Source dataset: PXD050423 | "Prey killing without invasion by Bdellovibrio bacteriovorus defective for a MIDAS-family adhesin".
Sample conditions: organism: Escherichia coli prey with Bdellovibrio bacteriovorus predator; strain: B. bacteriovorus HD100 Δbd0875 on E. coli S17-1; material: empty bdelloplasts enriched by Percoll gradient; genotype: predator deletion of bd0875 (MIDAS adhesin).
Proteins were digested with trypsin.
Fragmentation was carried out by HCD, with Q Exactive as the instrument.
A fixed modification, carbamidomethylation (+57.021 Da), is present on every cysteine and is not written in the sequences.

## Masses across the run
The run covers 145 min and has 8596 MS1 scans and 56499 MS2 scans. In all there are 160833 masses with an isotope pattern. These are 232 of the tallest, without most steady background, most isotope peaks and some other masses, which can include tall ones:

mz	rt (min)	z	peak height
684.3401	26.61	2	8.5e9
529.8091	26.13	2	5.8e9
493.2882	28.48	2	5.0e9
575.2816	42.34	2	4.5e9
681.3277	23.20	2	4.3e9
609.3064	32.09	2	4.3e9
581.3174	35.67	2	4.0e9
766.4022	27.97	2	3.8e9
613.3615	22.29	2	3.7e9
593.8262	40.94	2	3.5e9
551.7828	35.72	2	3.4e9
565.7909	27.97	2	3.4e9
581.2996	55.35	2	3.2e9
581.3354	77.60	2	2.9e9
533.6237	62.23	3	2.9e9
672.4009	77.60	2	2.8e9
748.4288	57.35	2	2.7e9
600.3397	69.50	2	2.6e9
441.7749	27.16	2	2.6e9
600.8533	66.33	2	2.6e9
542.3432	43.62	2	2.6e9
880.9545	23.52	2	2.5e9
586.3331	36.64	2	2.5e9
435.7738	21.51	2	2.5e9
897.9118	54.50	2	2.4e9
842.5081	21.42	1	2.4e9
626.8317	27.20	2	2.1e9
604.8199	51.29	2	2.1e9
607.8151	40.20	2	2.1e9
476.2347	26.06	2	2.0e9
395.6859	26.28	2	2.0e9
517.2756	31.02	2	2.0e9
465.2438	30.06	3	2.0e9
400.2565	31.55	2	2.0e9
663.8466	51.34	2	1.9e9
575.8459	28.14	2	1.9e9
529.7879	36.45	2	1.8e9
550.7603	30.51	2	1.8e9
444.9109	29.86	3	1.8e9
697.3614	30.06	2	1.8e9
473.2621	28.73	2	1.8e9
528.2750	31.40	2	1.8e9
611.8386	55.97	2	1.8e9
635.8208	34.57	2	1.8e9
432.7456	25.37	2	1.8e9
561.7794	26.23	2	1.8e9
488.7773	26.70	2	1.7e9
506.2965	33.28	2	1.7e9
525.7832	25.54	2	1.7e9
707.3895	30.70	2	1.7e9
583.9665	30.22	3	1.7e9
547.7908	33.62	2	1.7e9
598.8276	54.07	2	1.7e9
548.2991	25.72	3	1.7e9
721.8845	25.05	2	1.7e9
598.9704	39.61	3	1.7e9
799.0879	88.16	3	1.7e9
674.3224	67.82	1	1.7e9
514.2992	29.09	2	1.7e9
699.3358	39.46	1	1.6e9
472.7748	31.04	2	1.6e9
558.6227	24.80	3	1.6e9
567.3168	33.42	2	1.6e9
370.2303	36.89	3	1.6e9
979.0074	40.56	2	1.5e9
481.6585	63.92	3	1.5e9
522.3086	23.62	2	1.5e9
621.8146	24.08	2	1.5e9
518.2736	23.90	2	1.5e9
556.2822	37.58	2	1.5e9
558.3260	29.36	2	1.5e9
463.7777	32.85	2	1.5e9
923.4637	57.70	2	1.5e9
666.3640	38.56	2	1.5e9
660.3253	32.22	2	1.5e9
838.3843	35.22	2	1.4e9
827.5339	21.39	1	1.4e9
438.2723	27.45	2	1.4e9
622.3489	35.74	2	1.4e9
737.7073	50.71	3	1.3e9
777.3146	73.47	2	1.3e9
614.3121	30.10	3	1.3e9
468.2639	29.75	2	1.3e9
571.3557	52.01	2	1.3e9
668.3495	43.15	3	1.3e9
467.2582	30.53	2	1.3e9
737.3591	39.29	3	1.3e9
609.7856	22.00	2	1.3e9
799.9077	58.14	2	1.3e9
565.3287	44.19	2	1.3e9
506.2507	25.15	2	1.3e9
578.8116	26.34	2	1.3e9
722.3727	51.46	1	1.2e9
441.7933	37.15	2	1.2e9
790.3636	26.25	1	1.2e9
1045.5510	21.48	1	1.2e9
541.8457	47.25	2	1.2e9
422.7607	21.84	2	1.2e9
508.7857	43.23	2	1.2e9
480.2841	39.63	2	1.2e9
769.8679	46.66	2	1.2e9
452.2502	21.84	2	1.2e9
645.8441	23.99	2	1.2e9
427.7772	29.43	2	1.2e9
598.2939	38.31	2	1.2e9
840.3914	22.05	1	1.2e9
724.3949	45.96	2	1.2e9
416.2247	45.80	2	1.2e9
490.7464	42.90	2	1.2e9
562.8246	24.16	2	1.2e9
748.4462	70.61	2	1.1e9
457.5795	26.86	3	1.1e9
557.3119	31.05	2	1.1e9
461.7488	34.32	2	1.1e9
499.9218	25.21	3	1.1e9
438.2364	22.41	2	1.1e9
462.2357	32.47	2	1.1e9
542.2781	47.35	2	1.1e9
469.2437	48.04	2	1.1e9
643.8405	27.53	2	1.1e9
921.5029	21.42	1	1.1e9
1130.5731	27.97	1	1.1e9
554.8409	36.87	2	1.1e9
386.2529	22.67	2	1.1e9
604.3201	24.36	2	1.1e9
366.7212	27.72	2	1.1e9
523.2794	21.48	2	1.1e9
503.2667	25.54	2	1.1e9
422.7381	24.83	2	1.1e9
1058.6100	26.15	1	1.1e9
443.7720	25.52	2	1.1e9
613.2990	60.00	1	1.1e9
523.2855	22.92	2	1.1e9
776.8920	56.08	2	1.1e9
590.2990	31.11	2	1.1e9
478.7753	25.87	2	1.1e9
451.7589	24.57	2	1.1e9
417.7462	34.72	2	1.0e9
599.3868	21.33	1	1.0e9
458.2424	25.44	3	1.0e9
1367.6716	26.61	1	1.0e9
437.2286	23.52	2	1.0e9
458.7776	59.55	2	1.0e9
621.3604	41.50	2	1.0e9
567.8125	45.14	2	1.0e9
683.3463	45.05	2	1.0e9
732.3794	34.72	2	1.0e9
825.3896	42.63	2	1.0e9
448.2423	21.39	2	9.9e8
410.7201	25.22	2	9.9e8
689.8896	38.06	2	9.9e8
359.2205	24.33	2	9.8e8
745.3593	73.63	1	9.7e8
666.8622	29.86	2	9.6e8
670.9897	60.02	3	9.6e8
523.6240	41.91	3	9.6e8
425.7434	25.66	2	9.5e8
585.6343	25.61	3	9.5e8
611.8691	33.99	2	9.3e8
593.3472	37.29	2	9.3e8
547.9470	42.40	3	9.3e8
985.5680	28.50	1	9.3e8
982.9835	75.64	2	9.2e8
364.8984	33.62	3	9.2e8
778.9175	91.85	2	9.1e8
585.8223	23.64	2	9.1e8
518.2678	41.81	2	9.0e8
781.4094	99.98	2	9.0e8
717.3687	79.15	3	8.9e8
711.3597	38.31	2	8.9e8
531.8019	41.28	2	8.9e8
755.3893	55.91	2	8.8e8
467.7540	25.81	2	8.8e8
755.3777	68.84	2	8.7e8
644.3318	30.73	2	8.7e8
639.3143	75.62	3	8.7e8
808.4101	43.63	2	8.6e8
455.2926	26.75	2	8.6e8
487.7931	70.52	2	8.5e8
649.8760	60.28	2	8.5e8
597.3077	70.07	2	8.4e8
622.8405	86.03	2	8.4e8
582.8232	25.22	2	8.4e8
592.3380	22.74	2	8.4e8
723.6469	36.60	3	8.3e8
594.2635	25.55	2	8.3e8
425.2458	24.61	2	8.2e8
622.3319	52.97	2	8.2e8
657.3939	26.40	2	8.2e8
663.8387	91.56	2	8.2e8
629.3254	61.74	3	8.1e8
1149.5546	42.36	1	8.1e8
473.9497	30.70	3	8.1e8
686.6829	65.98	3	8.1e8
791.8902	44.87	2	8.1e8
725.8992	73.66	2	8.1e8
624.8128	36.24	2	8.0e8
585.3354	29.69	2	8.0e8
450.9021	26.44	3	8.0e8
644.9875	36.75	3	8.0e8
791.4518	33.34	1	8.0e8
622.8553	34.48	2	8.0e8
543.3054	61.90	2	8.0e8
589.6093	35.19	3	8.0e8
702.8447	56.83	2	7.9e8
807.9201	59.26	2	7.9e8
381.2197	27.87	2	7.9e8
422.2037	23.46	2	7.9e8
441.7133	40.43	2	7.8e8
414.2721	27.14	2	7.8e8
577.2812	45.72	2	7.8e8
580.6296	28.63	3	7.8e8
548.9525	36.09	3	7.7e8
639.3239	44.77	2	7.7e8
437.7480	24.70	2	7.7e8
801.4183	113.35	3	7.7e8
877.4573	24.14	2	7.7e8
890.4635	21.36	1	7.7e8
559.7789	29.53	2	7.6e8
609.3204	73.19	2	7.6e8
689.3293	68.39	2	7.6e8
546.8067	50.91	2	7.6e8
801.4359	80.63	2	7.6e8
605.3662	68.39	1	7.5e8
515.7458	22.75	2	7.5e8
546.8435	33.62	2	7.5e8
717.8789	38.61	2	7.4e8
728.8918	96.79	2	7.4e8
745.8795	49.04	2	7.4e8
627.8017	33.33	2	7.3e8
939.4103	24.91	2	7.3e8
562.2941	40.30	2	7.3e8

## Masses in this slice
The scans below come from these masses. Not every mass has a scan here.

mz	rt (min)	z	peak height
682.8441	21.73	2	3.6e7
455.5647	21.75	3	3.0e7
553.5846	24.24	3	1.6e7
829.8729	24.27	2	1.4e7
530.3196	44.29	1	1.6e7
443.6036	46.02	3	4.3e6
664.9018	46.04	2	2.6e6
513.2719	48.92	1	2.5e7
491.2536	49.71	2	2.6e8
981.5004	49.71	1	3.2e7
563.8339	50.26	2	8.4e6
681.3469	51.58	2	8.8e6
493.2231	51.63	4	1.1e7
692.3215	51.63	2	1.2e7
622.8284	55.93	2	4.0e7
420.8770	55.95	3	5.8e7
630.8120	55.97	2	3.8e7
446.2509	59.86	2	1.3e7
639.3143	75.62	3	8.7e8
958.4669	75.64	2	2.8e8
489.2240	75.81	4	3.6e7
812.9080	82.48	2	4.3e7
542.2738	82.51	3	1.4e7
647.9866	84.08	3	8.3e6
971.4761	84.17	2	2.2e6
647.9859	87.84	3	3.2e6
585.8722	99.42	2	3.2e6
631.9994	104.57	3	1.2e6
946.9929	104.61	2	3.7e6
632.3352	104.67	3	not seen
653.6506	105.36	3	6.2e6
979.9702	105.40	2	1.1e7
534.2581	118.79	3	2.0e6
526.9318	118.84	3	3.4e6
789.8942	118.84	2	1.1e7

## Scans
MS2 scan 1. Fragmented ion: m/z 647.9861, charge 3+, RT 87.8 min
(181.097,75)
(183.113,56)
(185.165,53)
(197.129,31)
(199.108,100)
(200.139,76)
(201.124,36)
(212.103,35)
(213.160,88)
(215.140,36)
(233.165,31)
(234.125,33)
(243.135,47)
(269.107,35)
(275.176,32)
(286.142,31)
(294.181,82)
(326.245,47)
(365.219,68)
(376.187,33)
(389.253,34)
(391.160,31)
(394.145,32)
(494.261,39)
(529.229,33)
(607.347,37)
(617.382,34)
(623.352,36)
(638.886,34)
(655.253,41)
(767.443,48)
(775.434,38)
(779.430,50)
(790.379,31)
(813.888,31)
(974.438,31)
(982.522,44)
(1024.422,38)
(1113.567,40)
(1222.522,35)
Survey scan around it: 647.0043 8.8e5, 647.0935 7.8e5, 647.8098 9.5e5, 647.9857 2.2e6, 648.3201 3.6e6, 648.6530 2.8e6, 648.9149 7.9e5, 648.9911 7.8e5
Top hit: (+26)-ATYTQTHMDFIIEAFK
Est. probability: 85%
Runners-up: nothing close
Assignments:
294.18: y2
365.22: y3
183.11: y3++
494.26: y4
607.35: y5
982.52: y8
1113.57: y9
199.11: b2
1222.52: b10
181.10: b2-H2O
529.23: b9-H2O++
376.19: internal-DFI
394.15: internal-MDF

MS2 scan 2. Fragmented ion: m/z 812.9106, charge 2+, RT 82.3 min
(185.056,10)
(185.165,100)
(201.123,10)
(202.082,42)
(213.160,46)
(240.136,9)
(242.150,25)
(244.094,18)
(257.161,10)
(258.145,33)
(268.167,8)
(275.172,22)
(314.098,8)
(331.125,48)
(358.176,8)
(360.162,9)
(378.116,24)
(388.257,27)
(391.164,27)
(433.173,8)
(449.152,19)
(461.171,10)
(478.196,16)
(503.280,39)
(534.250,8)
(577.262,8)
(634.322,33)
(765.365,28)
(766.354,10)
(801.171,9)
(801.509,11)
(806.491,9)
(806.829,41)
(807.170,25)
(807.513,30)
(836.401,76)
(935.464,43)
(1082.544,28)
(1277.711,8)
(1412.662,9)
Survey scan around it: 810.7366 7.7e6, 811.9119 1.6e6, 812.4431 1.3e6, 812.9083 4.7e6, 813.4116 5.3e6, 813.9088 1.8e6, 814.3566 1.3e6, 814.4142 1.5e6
Top hit: LVSNEFVAMMDLQK
Est. probability: 99%
Runners-up: nothing close
Assignments:
275.17: y2
388.26: y3
503.28: y4
634.32: y5
765.37: y6
836.40: y7
935.46: y8
1082.54: y9
1412.66: y12
213.16: b2
257.16: y2-H2O
258.15: y2-NH3
185.17: a2
202.08: internal-SN
242.15: internal-LQ
244.09: internal-NE
331.13: internal-SNE
360.16: internal-MDL
378.12: internal-MMD
391.16: internal-NEF
449.15: internal-AMMD
478.20: internal-SNEF

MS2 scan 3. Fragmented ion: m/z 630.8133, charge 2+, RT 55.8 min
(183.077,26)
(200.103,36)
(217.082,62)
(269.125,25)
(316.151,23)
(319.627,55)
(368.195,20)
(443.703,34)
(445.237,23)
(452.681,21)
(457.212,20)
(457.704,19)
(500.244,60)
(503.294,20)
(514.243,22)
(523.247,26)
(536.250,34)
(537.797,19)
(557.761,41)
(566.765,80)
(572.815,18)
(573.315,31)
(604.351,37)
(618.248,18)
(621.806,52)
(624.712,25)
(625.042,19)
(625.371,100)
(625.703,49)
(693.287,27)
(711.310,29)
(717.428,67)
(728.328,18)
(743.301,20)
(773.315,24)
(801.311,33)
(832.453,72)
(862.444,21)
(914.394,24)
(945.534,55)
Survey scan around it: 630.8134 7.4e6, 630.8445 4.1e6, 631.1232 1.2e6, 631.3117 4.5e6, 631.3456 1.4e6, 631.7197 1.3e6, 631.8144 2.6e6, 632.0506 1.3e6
Top hit: AQSVVDYLISK with a calcium ion in place of two protons (+37.947 Da); the site is not settled
Est. probability: 30%
Runners-up: nothing close
Assignments:
200.10: b2
801.31: b7
914.39: b8
183.08: b2-NH3
269.13: b3-H2O
368.20: b4-H2O
773.32: a7
621.81: precursor-H2O++

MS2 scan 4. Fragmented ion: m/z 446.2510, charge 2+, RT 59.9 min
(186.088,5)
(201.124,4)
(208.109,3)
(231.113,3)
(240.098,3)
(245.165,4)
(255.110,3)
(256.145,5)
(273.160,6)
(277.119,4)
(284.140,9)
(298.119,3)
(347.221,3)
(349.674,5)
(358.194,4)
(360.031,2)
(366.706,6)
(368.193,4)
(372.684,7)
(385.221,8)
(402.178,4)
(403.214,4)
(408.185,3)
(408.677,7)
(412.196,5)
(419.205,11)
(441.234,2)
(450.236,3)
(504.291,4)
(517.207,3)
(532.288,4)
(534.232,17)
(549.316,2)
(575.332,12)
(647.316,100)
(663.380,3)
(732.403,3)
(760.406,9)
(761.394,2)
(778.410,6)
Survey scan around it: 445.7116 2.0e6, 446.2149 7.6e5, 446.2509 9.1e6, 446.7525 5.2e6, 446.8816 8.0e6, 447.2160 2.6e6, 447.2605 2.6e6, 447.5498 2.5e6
Top hit: LDRFDLL
Est. probability: 99%
Runners-up: nothing close
Assignments:
663.38: y5
778.41: y6
385.22: b3
532.29: b4
647.32: b5
760.41: b6
761.39: y6-NH3
368.19: b3-NH3
201.12: a2
504.29: a4
732.40: a6
419.21: internal-DRF
534.23: internal-DRFD

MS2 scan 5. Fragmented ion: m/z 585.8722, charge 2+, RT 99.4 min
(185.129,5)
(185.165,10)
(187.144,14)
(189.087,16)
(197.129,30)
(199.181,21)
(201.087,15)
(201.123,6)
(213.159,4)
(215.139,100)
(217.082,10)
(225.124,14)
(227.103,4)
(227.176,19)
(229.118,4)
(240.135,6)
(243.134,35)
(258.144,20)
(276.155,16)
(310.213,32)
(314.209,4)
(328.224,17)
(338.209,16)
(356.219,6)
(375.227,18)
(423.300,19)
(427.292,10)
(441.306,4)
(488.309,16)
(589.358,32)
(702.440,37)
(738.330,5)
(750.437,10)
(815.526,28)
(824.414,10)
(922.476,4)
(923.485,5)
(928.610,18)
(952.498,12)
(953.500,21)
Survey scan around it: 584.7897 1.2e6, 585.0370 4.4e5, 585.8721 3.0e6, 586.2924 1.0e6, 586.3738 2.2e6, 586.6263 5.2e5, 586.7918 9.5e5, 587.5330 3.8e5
Top hit: EILLLTLVEK
Est. probability: 99%
Runners-up: nothing close
Assignments:
276.16: y2
375.23: y3
488.31: y4
589.36: y5
702.44: y6
815.53: y7
928.61: y8
243.13: b2
356.22: b3
258.14: y2-H2O
225.12: b2-H2O
338.21: b3-H2O
215.14: a2
328.22: a3
185.17: internal-LV-CO
199.18: internal-IL-CO
201.12: internal-VE-CO
213.16: internal-LV
227.18: internal-IL
229.12: internal-VE
314.21: internal-TLV
427.29: internal-LTLV
441.31: internal-LLLT

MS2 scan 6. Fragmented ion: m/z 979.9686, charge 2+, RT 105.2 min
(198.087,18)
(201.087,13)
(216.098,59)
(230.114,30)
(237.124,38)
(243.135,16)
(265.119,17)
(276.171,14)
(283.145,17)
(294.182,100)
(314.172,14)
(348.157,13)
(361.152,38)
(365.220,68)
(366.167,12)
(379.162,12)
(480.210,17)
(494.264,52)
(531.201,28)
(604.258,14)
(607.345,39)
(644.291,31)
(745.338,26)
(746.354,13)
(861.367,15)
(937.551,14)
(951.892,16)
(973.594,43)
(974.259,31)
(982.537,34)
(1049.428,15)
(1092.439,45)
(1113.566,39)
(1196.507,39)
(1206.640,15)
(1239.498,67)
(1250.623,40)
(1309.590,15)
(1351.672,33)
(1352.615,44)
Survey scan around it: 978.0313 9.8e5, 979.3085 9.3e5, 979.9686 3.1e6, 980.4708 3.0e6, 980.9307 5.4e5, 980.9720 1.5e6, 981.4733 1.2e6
Compared with scan 1, the neutral mass is about 16.99 Da heavier. Shared peaks include scan 1's y2, y3, y4, y5, y8 and y9. Shifted by that mass: scan 1's b2 to 216.10, b10 to 1239.50.
Top hit: (carb)-ATYTQTHMDFIIEAFK
Est. probability: 85%
Runners-up: nothing close
Assignments:
294.18: y2
365.22: y3
494.26: y4
607.35: y5
982.54: y8
1113.57: y9
1250.62: y10
1351.67: y11
216.10: b2
379.16: b3
480.21: b4
1092.44: b9
1239.50: b10
1352.62: b11
276.17: y2-H2O
198.09: b2-H2O
361.15: b3-H2O
201.09: internal-EA
230.11: internal-TQ
237.12: internal-TY-CO
243.14: internal-IE
265.12: internal-TY
314.17: internal-IEA
348.16: internal-EAF
366.17: internal-TYT
531.20: internal-HMDF

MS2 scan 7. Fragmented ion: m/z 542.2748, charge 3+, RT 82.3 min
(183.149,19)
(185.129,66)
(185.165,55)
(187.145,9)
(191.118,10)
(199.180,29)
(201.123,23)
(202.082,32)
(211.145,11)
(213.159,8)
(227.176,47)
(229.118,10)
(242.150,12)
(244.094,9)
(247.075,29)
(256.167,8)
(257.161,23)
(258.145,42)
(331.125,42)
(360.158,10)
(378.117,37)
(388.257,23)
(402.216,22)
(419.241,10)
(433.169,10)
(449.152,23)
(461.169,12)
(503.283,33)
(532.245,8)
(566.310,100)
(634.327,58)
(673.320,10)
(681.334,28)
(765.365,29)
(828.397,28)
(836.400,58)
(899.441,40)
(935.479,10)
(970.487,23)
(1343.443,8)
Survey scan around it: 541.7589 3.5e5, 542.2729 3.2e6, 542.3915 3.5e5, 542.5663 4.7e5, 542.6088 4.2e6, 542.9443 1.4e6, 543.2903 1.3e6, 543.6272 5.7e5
The same neutral mass as scan 2, at another charge and at about the same time. Shared peaks include scan 2's b2, y3, y4, y5, y6, y7 and y8.
Top hit: LVSNEFVAMMDLQK
Est. probability: 99%
Runners-up: nothing close
Assignments:
388.26: y3
503.28: y4
634.33: y5
765.37: y6
836.40: y7
935.48: y8
213.16: b2
257.16: y2-H2O
258.15: y2-NH3
673.32: b6-NH3
185.17: a2
331.13: internal-SNE
360.16: internal-MDL
378.12: internal-MMD
449.15: internal-AMMD

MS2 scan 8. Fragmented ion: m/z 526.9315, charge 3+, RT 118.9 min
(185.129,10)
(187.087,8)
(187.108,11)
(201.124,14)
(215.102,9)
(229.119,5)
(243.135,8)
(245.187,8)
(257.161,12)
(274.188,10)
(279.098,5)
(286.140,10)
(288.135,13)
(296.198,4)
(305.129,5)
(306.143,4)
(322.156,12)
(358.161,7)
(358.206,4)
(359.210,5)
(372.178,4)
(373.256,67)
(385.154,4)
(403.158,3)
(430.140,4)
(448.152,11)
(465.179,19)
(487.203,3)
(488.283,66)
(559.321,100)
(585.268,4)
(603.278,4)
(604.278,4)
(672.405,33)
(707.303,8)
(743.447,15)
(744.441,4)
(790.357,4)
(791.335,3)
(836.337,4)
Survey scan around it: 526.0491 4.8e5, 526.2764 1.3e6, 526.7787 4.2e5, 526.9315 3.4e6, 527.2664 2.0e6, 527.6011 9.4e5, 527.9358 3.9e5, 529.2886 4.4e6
Top hit: WYDLEEALADVVR
Est. probability: 99%
Runners-up: nothing close
Assignments:
274.19: y2
373.26: y3
488.28: y4
559.32: y5
672.41: y6
743.45: y7
465.18: b3
707.30: b5
836.34: b6
257.16: y2-NH3
322.16: a2
185.13: internal-AL
187.11: internal-DV-CO
201.12: internal-DL-CO
215.10: internal-DV
229.12: internal-DL
243.14: internal-LE
279.10: internal-YD
286.14: internal-ADV
358.16: internal-DLE
372.18: internal-LEE
487.20: internal-DLEE

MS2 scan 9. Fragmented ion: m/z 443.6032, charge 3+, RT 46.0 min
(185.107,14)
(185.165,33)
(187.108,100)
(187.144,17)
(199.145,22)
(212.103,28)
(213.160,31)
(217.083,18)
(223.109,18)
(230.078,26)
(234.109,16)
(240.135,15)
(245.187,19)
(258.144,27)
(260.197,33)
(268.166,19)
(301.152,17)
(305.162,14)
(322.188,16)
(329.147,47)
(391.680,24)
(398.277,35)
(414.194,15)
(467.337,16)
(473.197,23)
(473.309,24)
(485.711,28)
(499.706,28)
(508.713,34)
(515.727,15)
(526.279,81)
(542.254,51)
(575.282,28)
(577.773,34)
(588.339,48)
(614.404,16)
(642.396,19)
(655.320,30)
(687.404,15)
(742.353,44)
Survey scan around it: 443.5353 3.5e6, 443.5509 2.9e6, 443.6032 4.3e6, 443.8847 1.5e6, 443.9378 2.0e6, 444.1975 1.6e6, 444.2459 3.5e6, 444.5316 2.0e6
Top hit: KIGVPFVDGGVIK
Est. probability: 90%
Runners-up: nothing close
Assignments:
260.20: y2
473.31: y5
588.34: y6
687.40: y7
398.28: b4
642.40: b6
614.40: a6

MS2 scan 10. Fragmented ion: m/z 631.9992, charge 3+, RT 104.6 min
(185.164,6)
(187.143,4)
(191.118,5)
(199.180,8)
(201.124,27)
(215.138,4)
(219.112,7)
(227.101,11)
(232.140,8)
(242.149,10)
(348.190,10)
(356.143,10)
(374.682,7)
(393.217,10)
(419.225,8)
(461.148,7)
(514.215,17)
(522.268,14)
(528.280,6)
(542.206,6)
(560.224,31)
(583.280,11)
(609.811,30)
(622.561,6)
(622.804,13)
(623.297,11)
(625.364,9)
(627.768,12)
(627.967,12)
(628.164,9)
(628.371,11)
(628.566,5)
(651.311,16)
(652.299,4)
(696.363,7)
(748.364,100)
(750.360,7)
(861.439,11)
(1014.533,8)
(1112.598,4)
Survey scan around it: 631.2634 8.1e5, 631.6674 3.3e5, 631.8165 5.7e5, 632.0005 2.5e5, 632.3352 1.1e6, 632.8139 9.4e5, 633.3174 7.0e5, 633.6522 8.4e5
Top hit: SLFAIGIDNTLPEEFAR selected as M+1
Est. probability: 99%
Runners-up: nothing close
Assignments:
393.22: y3
522.27: y4
651.31: y5
748.36: y6
374.68: y6++
861.44: y7
201.12: b2
348.19: b3
419.23: b4
1014.53: b10-H2O
187.14: internal-TL-CO
191.12: internal-FA-CO
215.14: internal-TL
219.11: internal-FA
227.10: internal-PE
242.15: internal-AIG
356.14: internal-PEE

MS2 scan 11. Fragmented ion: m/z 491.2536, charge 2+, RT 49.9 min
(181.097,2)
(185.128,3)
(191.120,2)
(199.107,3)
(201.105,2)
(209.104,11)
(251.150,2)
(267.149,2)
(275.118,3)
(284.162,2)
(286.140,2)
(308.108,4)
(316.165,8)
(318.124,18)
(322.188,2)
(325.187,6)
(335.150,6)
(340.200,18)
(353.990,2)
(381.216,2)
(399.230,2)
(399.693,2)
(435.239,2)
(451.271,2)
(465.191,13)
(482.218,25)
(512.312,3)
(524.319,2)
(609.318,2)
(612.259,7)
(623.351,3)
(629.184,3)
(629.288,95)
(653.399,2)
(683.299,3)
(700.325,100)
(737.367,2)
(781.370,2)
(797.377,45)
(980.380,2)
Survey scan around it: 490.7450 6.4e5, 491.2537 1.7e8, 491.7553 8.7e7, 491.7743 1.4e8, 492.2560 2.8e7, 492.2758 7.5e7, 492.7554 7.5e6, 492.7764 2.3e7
Top hit: ALPAFFCR
Est. probability: 99%
Runners-up: nothing close
Assignments:
335.15: y2
482.22: y3
629.29: y4
700.33: y5
797.38: y6
185.13: b2
318.12: y2-NH3
465.19: y3-NH3
612.26: y4-NH3
683.30: y5-NH3
308.11: internal-FC
316.17: internal-PAF

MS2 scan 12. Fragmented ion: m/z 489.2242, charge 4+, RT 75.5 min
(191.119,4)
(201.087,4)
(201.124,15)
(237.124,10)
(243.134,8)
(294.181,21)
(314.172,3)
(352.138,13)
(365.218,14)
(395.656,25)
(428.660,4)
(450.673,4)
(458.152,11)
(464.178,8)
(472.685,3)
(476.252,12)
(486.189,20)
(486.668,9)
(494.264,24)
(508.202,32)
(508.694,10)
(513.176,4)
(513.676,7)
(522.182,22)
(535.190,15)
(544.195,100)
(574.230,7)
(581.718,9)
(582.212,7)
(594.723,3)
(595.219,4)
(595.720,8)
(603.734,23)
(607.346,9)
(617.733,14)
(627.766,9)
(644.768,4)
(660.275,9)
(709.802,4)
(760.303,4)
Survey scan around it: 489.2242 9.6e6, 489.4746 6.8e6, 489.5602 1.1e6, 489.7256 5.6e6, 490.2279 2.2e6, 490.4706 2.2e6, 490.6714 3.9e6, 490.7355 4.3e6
Top hit: ATYTQTHMDFIIEAFK with a calcium ion in place of two protons (+37.947 Da); the site is not settled
Est. probability: 40%
Runners-up: nothing close
Assignments:
294.18: y2
365.22: y3
494.26: y4
607.35: y5
544.20: b9++
617.73: b10++
476.25: y4-H2O
535.19: b9-H2O++
201.09: internal-EA
243.13: internal-IE
314.17: internal-IEA

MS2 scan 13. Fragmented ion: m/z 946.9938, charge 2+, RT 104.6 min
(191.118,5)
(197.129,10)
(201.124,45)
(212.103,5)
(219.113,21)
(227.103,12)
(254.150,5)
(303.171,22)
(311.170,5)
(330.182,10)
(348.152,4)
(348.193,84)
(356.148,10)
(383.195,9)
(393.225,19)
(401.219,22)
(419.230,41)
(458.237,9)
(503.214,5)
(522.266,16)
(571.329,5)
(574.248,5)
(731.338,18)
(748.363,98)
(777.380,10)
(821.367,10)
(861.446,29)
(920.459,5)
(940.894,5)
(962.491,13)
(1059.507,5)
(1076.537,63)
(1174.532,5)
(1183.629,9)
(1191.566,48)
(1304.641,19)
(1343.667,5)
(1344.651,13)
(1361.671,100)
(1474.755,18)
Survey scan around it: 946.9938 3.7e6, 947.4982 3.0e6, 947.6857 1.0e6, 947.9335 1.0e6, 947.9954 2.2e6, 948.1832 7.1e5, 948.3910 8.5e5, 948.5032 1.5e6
Top hit: SLFAIGIDNTLPEEFAR
Est. probability: 99%
Runners-up: nothing close
Assignments:
393.23: y3
522.27: y4
748.36: y6
861.45: y7
962.49: y8
1076.54: y9
1191.57: y10
1304.64: y11
1361.67: y12
1474.76: y13
201.12: b2
348.19: b3
419.23: b4
731.34: y6-NH3
1059.51: y9-NH3
1174.53: y10-NH3
1343.67: y12-H2O
1344.65: y12-NH3
330.18: b3-H2O
401.22: b4-H2O
571.33: b6-H2O
191.12: internal-FA-CO
219.11: internal-FA
227.10: internal-PE
356.15: internal-PEE
503.21: internal-PEEF
574.25: internal-PEEFA

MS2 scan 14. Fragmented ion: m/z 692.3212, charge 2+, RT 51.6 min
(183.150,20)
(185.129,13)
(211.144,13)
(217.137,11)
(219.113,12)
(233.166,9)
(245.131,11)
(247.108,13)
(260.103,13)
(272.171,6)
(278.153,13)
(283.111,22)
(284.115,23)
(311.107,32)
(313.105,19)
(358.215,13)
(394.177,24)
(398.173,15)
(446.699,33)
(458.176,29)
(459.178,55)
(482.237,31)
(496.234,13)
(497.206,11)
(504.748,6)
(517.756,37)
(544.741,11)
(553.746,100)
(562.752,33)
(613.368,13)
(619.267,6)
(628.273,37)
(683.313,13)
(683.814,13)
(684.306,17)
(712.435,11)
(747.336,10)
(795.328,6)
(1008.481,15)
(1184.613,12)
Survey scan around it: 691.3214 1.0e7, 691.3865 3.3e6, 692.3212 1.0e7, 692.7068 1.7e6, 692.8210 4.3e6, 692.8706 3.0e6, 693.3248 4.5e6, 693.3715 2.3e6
Top hit: unknown

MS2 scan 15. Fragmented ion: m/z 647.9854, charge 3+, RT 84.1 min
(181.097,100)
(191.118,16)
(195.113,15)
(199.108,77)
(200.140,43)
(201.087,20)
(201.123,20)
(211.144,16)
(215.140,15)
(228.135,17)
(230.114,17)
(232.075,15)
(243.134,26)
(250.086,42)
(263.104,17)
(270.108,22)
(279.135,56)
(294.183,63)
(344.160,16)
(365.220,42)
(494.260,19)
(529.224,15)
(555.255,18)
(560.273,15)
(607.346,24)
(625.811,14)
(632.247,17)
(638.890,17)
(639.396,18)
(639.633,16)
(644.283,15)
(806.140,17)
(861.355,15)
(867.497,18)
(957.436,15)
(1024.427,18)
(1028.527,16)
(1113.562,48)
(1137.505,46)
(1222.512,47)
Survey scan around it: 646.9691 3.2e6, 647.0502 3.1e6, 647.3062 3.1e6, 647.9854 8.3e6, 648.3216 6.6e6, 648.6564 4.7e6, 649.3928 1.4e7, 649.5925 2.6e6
Same precursor as scan 1, but 4 min earlier. Recurring here: scan 1's b2, b10, y2, y3, y4, y5 and y9.
Top hit: (+26)-ATYTQTHMDFIIEAFK
Est. probability: 90%
Runners-up: nothing close
Assignments:
294.18: y2
365.22: y3
494.26: y4
607.35: y5
867.50: y7
1113.56: y9
625.81: y10++
199.11: b2
1222.51: b10
181.10: b2-H2O
344.16: b3-H2O
529.22: b9-H2O++
201.09: internal-EA
215.14: internal-IE-CO
230.11: internal-TQ
243.13: internal-IE
263.10: internal-DF

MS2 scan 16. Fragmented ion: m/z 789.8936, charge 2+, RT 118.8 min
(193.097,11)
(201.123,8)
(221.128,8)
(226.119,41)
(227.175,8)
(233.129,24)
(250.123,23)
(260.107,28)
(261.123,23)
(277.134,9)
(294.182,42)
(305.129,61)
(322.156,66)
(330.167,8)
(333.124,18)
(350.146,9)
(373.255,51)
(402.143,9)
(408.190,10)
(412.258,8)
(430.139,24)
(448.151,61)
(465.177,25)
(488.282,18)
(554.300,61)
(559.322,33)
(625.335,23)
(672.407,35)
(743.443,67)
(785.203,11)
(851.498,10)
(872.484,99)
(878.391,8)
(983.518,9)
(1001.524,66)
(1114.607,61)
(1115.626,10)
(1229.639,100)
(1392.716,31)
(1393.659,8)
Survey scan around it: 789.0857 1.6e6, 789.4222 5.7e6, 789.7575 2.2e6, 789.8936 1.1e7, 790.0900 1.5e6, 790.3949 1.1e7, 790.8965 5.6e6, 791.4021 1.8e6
Same neutral mass as scan 8, in a different charge state and at about the same time. Recurring here: that scan's b3, y3, y4, y5, y6 and y7.
Top hit: WYDLEEALADVVR
Est. probability: 99%
Runners-up: nothing close
Assignments:
373.26: y3
488.28: y4
559.32: y5
672.41: y6
743.44: y7
872.48: y8
1001.52: y9
1114.61: y10
1229.64: y11
1392.72: y12
350.15: b2
465.18: b3
983.52: y9-H2O
322.16: a2
Another precursor seems to contribute: ITDAYAENPQIANLLLAPYFK/3 at m/z 789.09, with y2 294.18, b3 330.17, y4 554.30, y5 625.34, y7 851.50, b8 878.39

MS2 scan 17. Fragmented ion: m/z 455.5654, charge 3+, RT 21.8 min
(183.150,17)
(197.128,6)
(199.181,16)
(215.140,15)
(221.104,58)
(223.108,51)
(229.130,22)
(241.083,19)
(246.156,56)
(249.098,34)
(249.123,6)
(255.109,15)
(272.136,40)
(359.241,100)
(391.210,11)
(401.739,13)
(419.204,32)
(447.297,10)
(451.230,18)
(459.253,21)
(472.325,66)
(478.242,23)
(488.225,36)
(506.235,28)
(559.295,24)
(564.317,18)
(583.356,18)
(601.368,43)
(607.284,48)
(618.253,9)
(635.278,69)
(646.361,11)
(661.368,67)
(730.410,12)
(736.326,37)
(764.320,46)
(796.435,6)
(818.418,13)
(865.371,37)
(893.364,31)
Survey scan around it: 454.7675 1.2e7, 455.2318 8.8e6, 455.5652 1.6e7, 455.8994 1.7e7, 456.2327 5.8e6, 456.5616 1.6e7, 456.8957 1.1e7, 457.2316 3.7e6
Top hit: RDFSEEEIIAR
Est. probability: 99%
Runners-up: nothing close
Assignments:
246.16: y2
359.24: y3
472.33: y4
601.37: y5
730.41: y6
272.14: b2
419.20: b3
506.24: b4
635.28: b5
764.32: b6
893.36: b7
229.13: y2-NH3
583.36: y5-H2O
255.11: b2-NH3
488.23: b4-H2O
618.25: b5-NH3
391.21: a3
478.24: a4
607.28: a5
736.33: a6
865.37: a7

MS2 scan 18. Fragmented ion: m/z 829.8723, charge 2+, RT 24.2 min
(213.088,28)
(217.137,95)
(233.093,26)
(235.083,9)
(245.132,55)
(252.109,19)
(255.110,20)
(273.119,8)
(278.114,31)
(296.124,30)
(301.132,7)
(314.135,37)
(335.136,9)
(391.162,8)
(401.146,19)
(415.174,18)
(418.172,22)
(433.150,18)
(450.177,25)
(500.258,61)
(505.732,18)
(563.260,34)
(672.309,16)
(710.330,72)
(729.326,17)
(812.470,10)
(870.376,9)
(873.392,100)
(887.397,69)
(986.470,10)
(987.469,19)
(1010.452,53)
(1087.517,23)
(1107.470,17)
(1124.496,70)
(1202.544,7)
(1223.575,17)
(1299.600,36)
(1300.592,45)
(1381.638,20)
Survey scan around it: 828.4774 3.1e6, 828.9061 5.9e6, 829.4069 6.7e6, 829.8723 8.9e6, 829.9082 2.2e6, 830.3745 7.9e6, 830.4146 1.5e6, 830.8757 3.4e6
Top hit: YNGTVNHYFLCDR
Est. probability: 99%
Runners-up: nothing close
Assignments:
450.18: y3
563.26: y4
710.33: y5
873.39: y6
1010.45: y7
505.73: y7++
1124.50: y8
1223.58: y9
1381.64: y11
278.11: b2
335.14: b3
273.12: y2-NH3
433.15: y3-NH3
1107.47: y8-NH3
418.17: b4-H2O
252.11: internal-NH
301.13: internal-HY
415.17: internal-NHY
Another precursor seems to contribute: MLLPDTVGTGGDSHTR/2 at m/z 828.90, with b2 245.13, y4 500.26, y6 672.31, y7 729.33, y9 887.40, y10 986.47, y11 1087.52, y12 1202.54, y13 1299.60

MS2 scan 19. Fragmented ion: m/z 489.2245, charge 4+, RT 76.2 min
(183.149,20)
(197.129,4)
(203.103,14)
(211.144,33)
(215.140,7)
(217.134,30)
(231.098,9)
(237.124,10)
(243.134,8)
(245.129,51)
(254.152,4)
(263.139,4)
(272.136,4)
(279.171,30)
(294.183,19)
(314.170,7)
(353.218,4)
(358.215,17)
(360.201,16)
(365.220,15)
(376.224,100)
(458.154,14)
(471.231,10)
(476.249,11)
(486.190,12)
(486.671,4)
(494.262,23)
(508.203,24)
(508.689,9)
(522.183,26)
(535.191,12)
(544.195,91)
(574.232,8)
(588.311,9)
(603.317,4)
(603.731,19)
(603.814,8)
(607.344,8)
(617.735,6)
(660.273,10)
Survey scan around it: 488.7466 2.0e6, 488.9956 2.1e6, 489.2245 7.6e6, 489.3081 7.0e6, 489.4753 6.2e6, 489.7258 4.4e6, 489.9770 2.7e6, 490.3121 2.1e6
Top hit: ATYTQTHMDFIIEAFK with a calcium ion in place of two protons (+37.947 Da) (unlocalised)
Est. probability: 40%
Runners-up: nothing close
Assignments:
294.18: y2
365.22: y3
494.26: y4
607.34: y5
544.20: b9++
617.74: b10++
476.25: y4-H2O
535.19: b9-H2O++
314.17: internal-IEA

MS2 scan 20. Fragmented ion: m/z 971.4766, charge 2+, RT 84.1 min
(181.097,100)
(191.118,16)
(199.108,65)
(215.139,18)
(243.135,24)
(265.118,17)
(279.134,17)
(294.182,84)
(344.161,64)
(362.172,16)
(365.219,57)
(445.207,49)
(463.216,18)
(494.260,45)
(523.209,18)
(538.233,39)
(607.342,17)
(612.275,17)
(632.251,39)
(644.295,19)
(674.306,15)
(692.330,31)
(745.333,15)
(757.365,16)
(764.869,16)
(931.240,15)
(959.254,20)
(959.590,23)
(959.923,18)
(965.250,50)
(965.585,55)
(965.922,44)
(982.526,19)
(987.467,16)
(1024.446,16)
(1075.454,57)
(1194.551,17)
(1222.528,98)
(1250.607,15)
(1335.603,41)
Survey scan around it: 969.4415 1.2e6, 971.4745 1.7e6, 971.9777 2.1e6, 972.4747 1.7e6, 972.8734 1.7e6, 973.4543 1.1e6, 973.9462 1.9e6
The same neutral mass as scan 1, at another charge, but 4 min earlier. The peaks in common include that scan's b2, b10, y2, y3, y4, y5 and y8.
Top hit: (+26)-ATYTQTHMDFIIEAFK
Est. probability: 90%
Runners-up: nothing close
Assignments:
294.18: y2
365.22: y3
494.26: y4
607.34: y5
982.53: y8
1250.61: y10
199.11: b2
362.17: b3
463.22: b4
692.33: b6
1075.45: b9
538.23: b9++
1222.53: b10
1335.60: b11
181.10: b2-H2O
344.16: b3-H2O
445.21: b4-H2O
674.31: b6-H2O
215.14: internal-IE-CO
243.14: internal-IE
265.12: internal-TY

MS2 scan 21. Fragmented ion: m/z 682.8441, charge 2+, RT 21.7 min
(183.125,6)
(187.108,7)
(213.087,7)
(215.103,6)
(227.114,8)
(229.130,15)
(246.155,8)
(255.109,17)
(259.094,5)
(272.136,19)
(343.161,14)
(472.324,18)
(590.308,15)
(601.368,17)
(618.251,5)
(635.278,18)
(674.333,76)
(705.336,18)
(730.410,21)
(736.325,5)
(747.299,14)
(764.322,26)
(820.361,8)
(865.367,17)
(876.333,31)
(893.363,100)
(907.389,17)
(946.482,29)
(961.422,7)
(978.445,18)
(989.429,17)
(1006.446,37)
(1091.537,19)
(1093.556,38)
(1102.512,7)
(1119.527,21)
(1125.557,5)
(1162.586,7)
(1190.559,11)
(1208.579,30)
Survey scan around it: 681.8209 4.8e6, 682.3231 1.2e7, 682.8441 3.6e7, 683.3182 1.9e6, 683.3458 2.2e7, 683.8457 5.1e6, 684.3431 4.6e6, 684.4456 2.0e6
The same neutral mass as scan 17, at another charge and at about the same time. The peaks in common include scan 17's b2, b5, b6, b7, y2, y4, y5 and y6.
Top hit: RDFSEEEIIAR
Est. probability: 99%
Runners-up: nothing close
Assignments:
246.16: y2
472.32: y4
601.37: y5
730.41: y6
946.48: y8
1093.56: y9
1208.58: y10
272.14: b2
635.28: b5
764.32: b6
893.36: b7
1006.45: b8
1119.53: b9
1190.56: b10
229.13: y2-NH3
255.11: b2-NH3
618.25: b5-NH3
747.30: b6-NH3
876.33: b7-NH3
989.43: b8-NH3
1102.51: b9-NH3
736.33: a6
865.37: a7
978.45: a8
1091.54: a9
674.33: precursor-NH3++
259.09: internal-EE

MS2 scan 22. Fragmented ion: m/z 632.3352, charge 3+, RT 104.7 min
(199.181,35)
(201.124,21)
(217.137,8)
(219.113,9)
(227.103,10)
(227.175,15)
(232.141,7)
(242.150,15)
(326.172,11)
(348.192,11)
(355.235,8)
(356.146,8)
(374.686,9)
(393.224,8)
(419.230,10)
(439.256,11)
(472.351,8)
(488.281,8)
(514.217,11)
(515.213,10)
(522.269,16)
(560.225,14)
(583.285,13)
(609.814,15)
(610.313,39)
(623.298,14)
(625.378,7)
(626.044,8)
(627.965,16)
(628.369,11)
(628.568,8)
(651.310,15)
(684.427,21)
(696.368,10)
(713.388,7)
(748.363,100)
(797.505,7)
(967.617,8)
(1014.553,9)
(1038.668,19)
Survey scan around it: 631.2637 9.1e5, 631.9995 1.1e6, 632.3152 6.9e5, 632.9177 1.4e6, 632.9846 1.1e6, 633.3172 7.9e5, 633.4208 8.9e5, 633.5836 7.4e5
Top hit: SLFAIGIDNTLPEEFAR selected as M+2
Est. probability: 90%
Runners-up: nothing close
Assignments:
393.22: y3
522.27: y4
651.31: y5
748.36: y6
374.69: y6++
201.12: b2
348.19: b3
419.23: b4
242.15: internal-AIG
355.24: internal-AIGI
356.15: internal-PEE

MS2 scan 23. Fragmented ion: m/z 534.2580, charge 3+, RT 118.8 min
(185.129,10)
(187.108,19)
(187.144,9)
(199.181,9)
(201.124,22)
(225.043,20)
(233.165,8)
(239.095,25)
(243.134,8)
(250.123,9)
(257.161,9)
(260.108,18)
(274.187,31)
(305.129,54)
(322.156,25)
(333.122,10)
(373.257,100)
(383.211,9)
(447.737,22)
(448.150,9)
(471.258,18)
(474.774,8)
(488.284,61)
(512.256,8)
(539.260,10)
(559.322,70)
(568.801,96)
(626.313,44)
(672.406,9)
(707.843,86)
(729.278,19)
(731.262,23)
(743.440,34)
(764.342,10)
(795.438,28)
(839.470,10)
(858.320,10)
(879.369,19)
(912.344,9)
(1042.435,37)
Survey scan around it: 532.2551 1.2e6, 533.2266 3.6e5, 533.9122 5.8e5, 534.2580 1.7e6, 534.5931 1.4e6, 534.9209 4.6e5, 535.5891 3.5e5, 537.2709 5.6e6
Against scan 8, the neutral mass is about 21.98 Da heavier. The peaks in common include scan 8's y2, y3, y4, y5, y6 and y7. Shifted by that mass: that scan's b6 to 858.32.
Top hit: WYDLEEALADVVR plus a sodium ion in place of a proton (+21.982 Da), site not determined
Est. probability: 90%
Runners-up: nothing close
Assignments:
274.19: y2
373.26: y3
488.28: y4
559.32: y5
672.41: y6
743.44: y7
447.74: y8++
512.26: y9++
568.80: y10++
626.31: y11++
707.84: y12++
858.32: b6
1042.44: b8
257.16: y2-NH3
471.26: y4-NH3
322.16: a2
185.13: internal-AL
243.13: internal-LE

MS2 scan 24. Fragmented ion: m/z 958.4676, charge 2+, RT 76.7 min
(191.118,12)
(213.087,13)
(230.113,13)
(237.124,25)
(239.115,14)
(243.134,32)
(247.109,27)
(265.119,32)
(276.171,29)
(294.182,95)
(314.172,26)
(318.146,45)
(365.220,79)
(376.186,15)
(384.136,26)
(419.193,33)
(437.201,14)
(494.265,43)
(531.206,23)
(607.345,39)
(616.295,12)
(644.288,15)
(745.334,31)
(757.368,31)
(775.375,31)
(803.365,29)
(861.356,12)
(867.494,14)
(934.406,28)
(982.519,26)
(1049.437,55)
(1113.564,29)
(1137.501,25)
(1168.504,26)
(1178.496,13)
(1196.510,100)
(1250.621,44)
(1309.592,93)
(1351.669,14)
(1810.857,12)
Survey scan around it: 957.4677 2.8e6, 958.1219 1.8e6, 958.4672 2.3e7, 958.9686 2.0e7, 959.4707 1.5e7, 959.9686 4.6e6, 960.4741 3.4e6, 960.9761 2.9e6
Relative to scan 15, the neutral mass is about 26.01 Da lighter. The peaks in common include scan 15's y2, y3, y4, y5, y7 and y9. Shifted by that mass: that scan's b10 to 1196.51.
Top hit: ATYTQTHMDFIIEAFK
Est. probability: 99%
Runners-up: nothing close
Assignments:
294.18: y2
365.22: y3
494.27: y4
607.35: y5
867.49: y7
982.52: y8
1113.56: y9
1250.62: y10
1351.67: y11
437.20: b4
803.37: b7
934.41: b8
1049.44: b9
1196.51: b10
1309.59: b11
276.17: y2-H2O
318.15: b3-H2O
419.19: b4-H2O
1178.50: b10-H2O
775.38: a7
1168.50: a10
230.11: internal-TQ
237.12: internal-TY-CO
239.12: internal-TH
243.13: internal-IE
247.11: internal-TY-H2O
265.12: internal-TY
314.17: internal-IEA
376.19: internal-DFI
384.14: internal-HMD

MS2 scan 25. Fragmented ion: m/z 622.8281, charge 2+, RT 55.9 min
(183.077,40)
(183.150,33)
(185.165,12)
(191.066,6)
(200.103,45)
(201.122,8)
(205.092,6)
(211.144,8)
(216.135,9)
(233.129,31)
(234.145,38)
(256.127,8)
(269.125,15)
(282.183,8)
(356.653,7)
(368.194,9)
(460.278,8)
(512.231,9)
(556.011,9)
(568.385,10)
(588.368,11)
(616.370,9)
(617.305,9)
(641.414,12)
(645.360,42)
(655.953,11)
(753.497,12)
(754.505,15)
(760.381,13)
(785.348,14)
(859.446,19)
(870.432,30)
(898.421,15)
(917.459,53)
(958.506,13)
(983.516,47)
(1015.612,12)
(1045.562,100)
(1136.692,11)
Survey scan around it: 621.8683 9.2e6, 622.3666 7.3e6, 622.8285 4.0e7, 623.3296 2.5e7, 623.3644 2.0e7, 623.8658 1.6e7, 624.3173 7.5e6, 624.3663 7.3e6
Top hit: AQSVVDYLISK with a sodium ion in place of a proton (+21.982 Da) (unlocalised)
Est. probability: 90%
Runners-up: nothing close
Assignments:
234.15: y2
760.38: y6
859.45: y7
958.51: y8
1045.56: y9
200.10: b2
785.35: b7
898.42: b8
216.14: y2-H2O
183.08: b2-NH3
269.13: b3-H2O
368.19: b4-H2O
870.43: a8
201.12: internal-IS

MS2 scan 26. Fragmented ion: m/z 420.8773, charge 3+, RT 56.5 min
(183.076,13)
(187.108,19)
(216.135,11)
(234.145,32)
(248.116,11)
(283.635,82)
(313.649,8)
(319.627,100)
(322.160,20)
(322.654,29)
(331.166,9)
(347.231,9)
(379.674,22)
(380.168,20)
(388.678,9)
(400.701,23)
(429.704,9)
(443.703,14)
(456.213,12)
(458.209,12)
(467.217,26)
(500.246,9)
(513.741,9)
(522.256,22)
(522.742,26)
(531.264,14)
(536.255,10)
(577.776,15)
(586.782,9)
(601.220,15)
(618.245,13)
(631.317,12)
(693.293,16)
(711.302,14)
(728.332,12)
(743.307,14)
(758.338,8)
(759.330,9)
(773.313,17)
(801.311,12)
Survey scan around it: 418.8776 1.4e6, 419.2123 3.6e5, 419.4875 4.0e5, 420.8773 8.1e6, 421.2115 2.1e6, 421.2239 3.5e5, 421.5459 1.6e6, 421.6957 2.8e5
Top hit: AQSVVDYLISK with a calcium ion in place of two protons (+37.947 Da) (unlocalised)
Est. probability: 90%
Runners-up: nothing close
Assignments:
234.15: y2
347.23: y3
388.68: y6++
531.26: y9++
801.31: b7
216.14: y2-H2O
758.34: y6-H2O
759.33: y6-NH3
379.67: y6-H2O++
380.17: y6-NH3++
429.70: y7-NH3++
522.26: y9-H2O++
586.78: y10-NH3++
183.08: b2-NH3
773.31: a7

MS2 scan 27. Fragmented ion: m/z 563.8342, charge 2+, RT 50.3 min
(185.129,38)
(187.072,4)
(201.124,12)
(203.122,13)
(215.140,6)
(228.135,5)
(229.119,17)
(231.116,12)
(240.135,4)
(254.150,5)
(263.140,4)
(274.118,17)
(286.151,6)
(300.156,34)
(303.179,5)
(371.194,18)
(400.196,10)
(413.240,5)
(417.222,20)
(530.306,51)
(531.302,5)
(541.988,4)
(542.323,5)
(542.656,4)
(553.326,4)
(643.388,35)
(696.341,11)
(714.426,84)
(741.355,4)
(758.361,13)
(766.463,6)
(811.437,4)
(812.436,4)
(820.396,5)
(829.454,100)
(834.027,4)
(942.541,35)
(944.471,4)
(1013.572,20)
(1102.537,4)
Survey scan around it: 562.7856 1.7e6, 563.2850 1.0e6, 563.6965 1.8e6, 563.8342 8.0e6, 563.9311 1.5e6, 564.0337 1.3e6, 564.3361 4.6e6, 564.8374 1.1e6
Top hit: LAIDAIINQR
Est. probability: 99%
Runners-up: nothing close
Assignments:
303.18: y2
417.22: y3
530.31: y4
643.39: y5
714.43: y6
829.45: y7
942.54: y8
1013.57: y9
185.13: b2
413.24: b4
286.15: y2-NH3
400.20: y3-NH3
811.44: y7-H2O
812.44: y7-NH3
187.07: internal-DA
201.12: internal-ID-CO
228.14: internal-IN
229.12: internal-ID
300.16: internal-AID
371.19: internal-AIDA

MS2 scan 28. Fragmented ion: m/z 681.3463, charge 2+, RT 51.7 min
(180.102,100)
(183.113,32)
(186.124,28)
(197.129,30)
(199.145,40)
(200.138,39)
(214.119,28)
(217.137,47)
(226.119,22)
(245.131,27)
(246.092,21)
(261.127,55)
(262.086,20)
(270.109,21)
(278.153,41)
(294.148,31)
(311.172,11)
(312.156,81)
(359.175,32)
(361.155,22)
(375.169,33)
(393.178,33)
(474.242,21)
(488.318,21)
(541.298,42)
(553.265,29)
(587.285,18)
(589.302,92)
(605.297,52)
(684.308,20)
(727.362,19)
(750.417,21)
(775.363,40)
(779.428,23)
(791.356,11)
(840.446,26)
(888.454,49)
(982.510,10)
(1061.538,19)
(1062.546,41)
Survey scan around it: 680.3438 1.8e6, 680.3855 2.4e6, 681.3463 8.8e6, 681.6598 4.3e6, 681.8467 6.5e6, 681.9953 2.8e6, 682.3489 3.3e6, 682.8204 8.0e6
Top hit: IM(ox)NVLGEPVDMK
Est. probability: 99%
Runners-up: nothing close
Assignments:
278.15: y2
393.18: y3
589.30: y5
775.36: y7
888.45: y8
261.13: b2
375.17: b3
474.24: b4
197.13: b2-CH4SO
311.17: b3-CH4SO
312.16: internal-PVD
361.16: internal-M(ox)NV

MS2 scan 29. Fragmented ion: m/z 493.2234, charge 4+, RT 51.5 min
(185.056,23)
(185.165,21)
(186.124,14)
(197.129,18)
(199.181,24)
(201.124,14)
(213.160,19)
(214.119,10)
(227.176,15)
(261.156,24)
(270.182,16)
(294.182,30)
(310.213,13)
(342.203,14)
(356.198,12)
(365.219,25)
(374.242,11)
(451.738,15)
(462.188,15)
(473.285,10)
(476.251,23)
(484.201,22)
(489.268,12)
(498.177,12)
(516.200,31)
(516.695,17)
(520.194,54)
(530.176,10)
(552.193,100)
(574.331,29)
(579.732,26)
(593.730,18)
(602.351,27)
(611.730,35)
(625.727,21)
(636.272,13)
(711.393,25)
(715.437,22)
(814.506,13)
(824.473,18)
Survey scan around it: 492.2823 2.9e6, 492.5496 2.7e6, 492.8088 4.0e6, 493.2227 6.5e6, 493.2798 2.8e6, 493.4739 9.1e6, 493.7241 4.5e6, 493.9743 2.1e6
Top hit: ATYTQTHM(ox)DFIIEAFK with a calcium ion in place of two protons (+37.947 Da) (unlocalised)
Est. probability: 40%
Runners-up: nothing close
Assignments:
294.18: y2
365.22: y3
552.19: b9++
625.73: b10++
476.25: y4-H2O
374.24: internal-FII

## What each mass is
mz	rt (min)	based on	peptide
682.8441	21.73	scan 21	RDFSEEEIIAR
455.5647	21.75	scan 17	RDFSEEEIIAR
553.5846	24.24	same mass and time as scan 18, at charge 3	YNGTVNHYFLCDR
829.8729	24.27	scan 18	YNGTVNHYFLCDR
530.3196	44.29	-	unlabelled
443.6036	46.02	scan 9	KIGVPFVDGGVIK
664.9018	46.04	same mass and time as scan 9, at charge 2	KIGVPFVDGGVIK
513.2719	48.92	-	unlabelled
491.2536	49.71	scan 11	ALPAFFCR
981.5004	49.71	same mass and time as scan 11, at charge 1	ALPAFFCR
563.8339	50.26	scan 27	LAIDAIINQR
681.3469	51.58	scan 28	IM(ox)NVLGEPVDMK
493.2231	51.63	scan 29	ATYTQTHM(ox)DFIIEAFK with a calcium ion in place of two protons (+37.947 Da) (unlocalised) (only a guess)
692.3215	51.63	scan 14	unlabelled
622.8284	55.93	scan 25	AQSVVDYLISK and a sodium ion in place of a proton (+21.982 Da), position not fixed by the fragments
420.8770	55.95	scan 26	AQSVVDYLISK + a calcium ion in place of two protons (+37.947 Da) (site open)
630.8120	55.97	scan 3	AQSVVDYLISK with a calcium ion in place of two protons (+37.947 Da); the site is not settled (only a guess)
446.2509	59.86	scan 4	LDRFDLL
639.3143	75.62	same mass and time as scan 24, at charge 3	ATYTQTHMDFIIEAFK
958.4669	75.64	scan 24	ATYTQTHMDFIIEAFK
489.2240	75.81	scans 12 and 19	ATYTQTHMDFIIEAFK, carrying a calcium ion in place of two protons (+37.947 Da) at an undetermined site (only a guess)
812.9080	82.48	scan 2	LVSNEFVAMMDLQK
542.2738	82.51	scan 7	LVSNEFVAMMDLQK
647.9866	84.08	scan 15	(+26)-ATYTQTHMDFIIEAFK
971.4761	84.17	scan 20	(+26)-ATYTQTHMDFIIEAFK
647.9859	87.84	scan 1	(+26)-ATYTQTHMDFIIEAFK
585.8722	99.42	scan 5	EILLLTLVEK
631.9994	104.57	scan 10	SLFAIGIDNTLPEEFAR selected as M+1
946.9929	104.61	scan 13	SLFAIGIDNTLPEEFAR
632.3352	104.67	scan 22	SLFAIGIDNTLPEEFAR selected as M+2
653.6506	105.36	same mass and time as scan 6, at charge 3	(carb)-ATYTQTHMDFIIEAFK
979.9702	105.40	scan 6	(carb)-ATYTQTHMDFIIEAFK
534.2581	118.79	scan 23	WYDLEEALADVVR plus a sodium ion in place of a proton (+21.982 Da), site not determined
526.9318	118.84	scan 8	WYDLEEALADVVR
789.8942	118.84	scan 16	WYDLEEALADVVR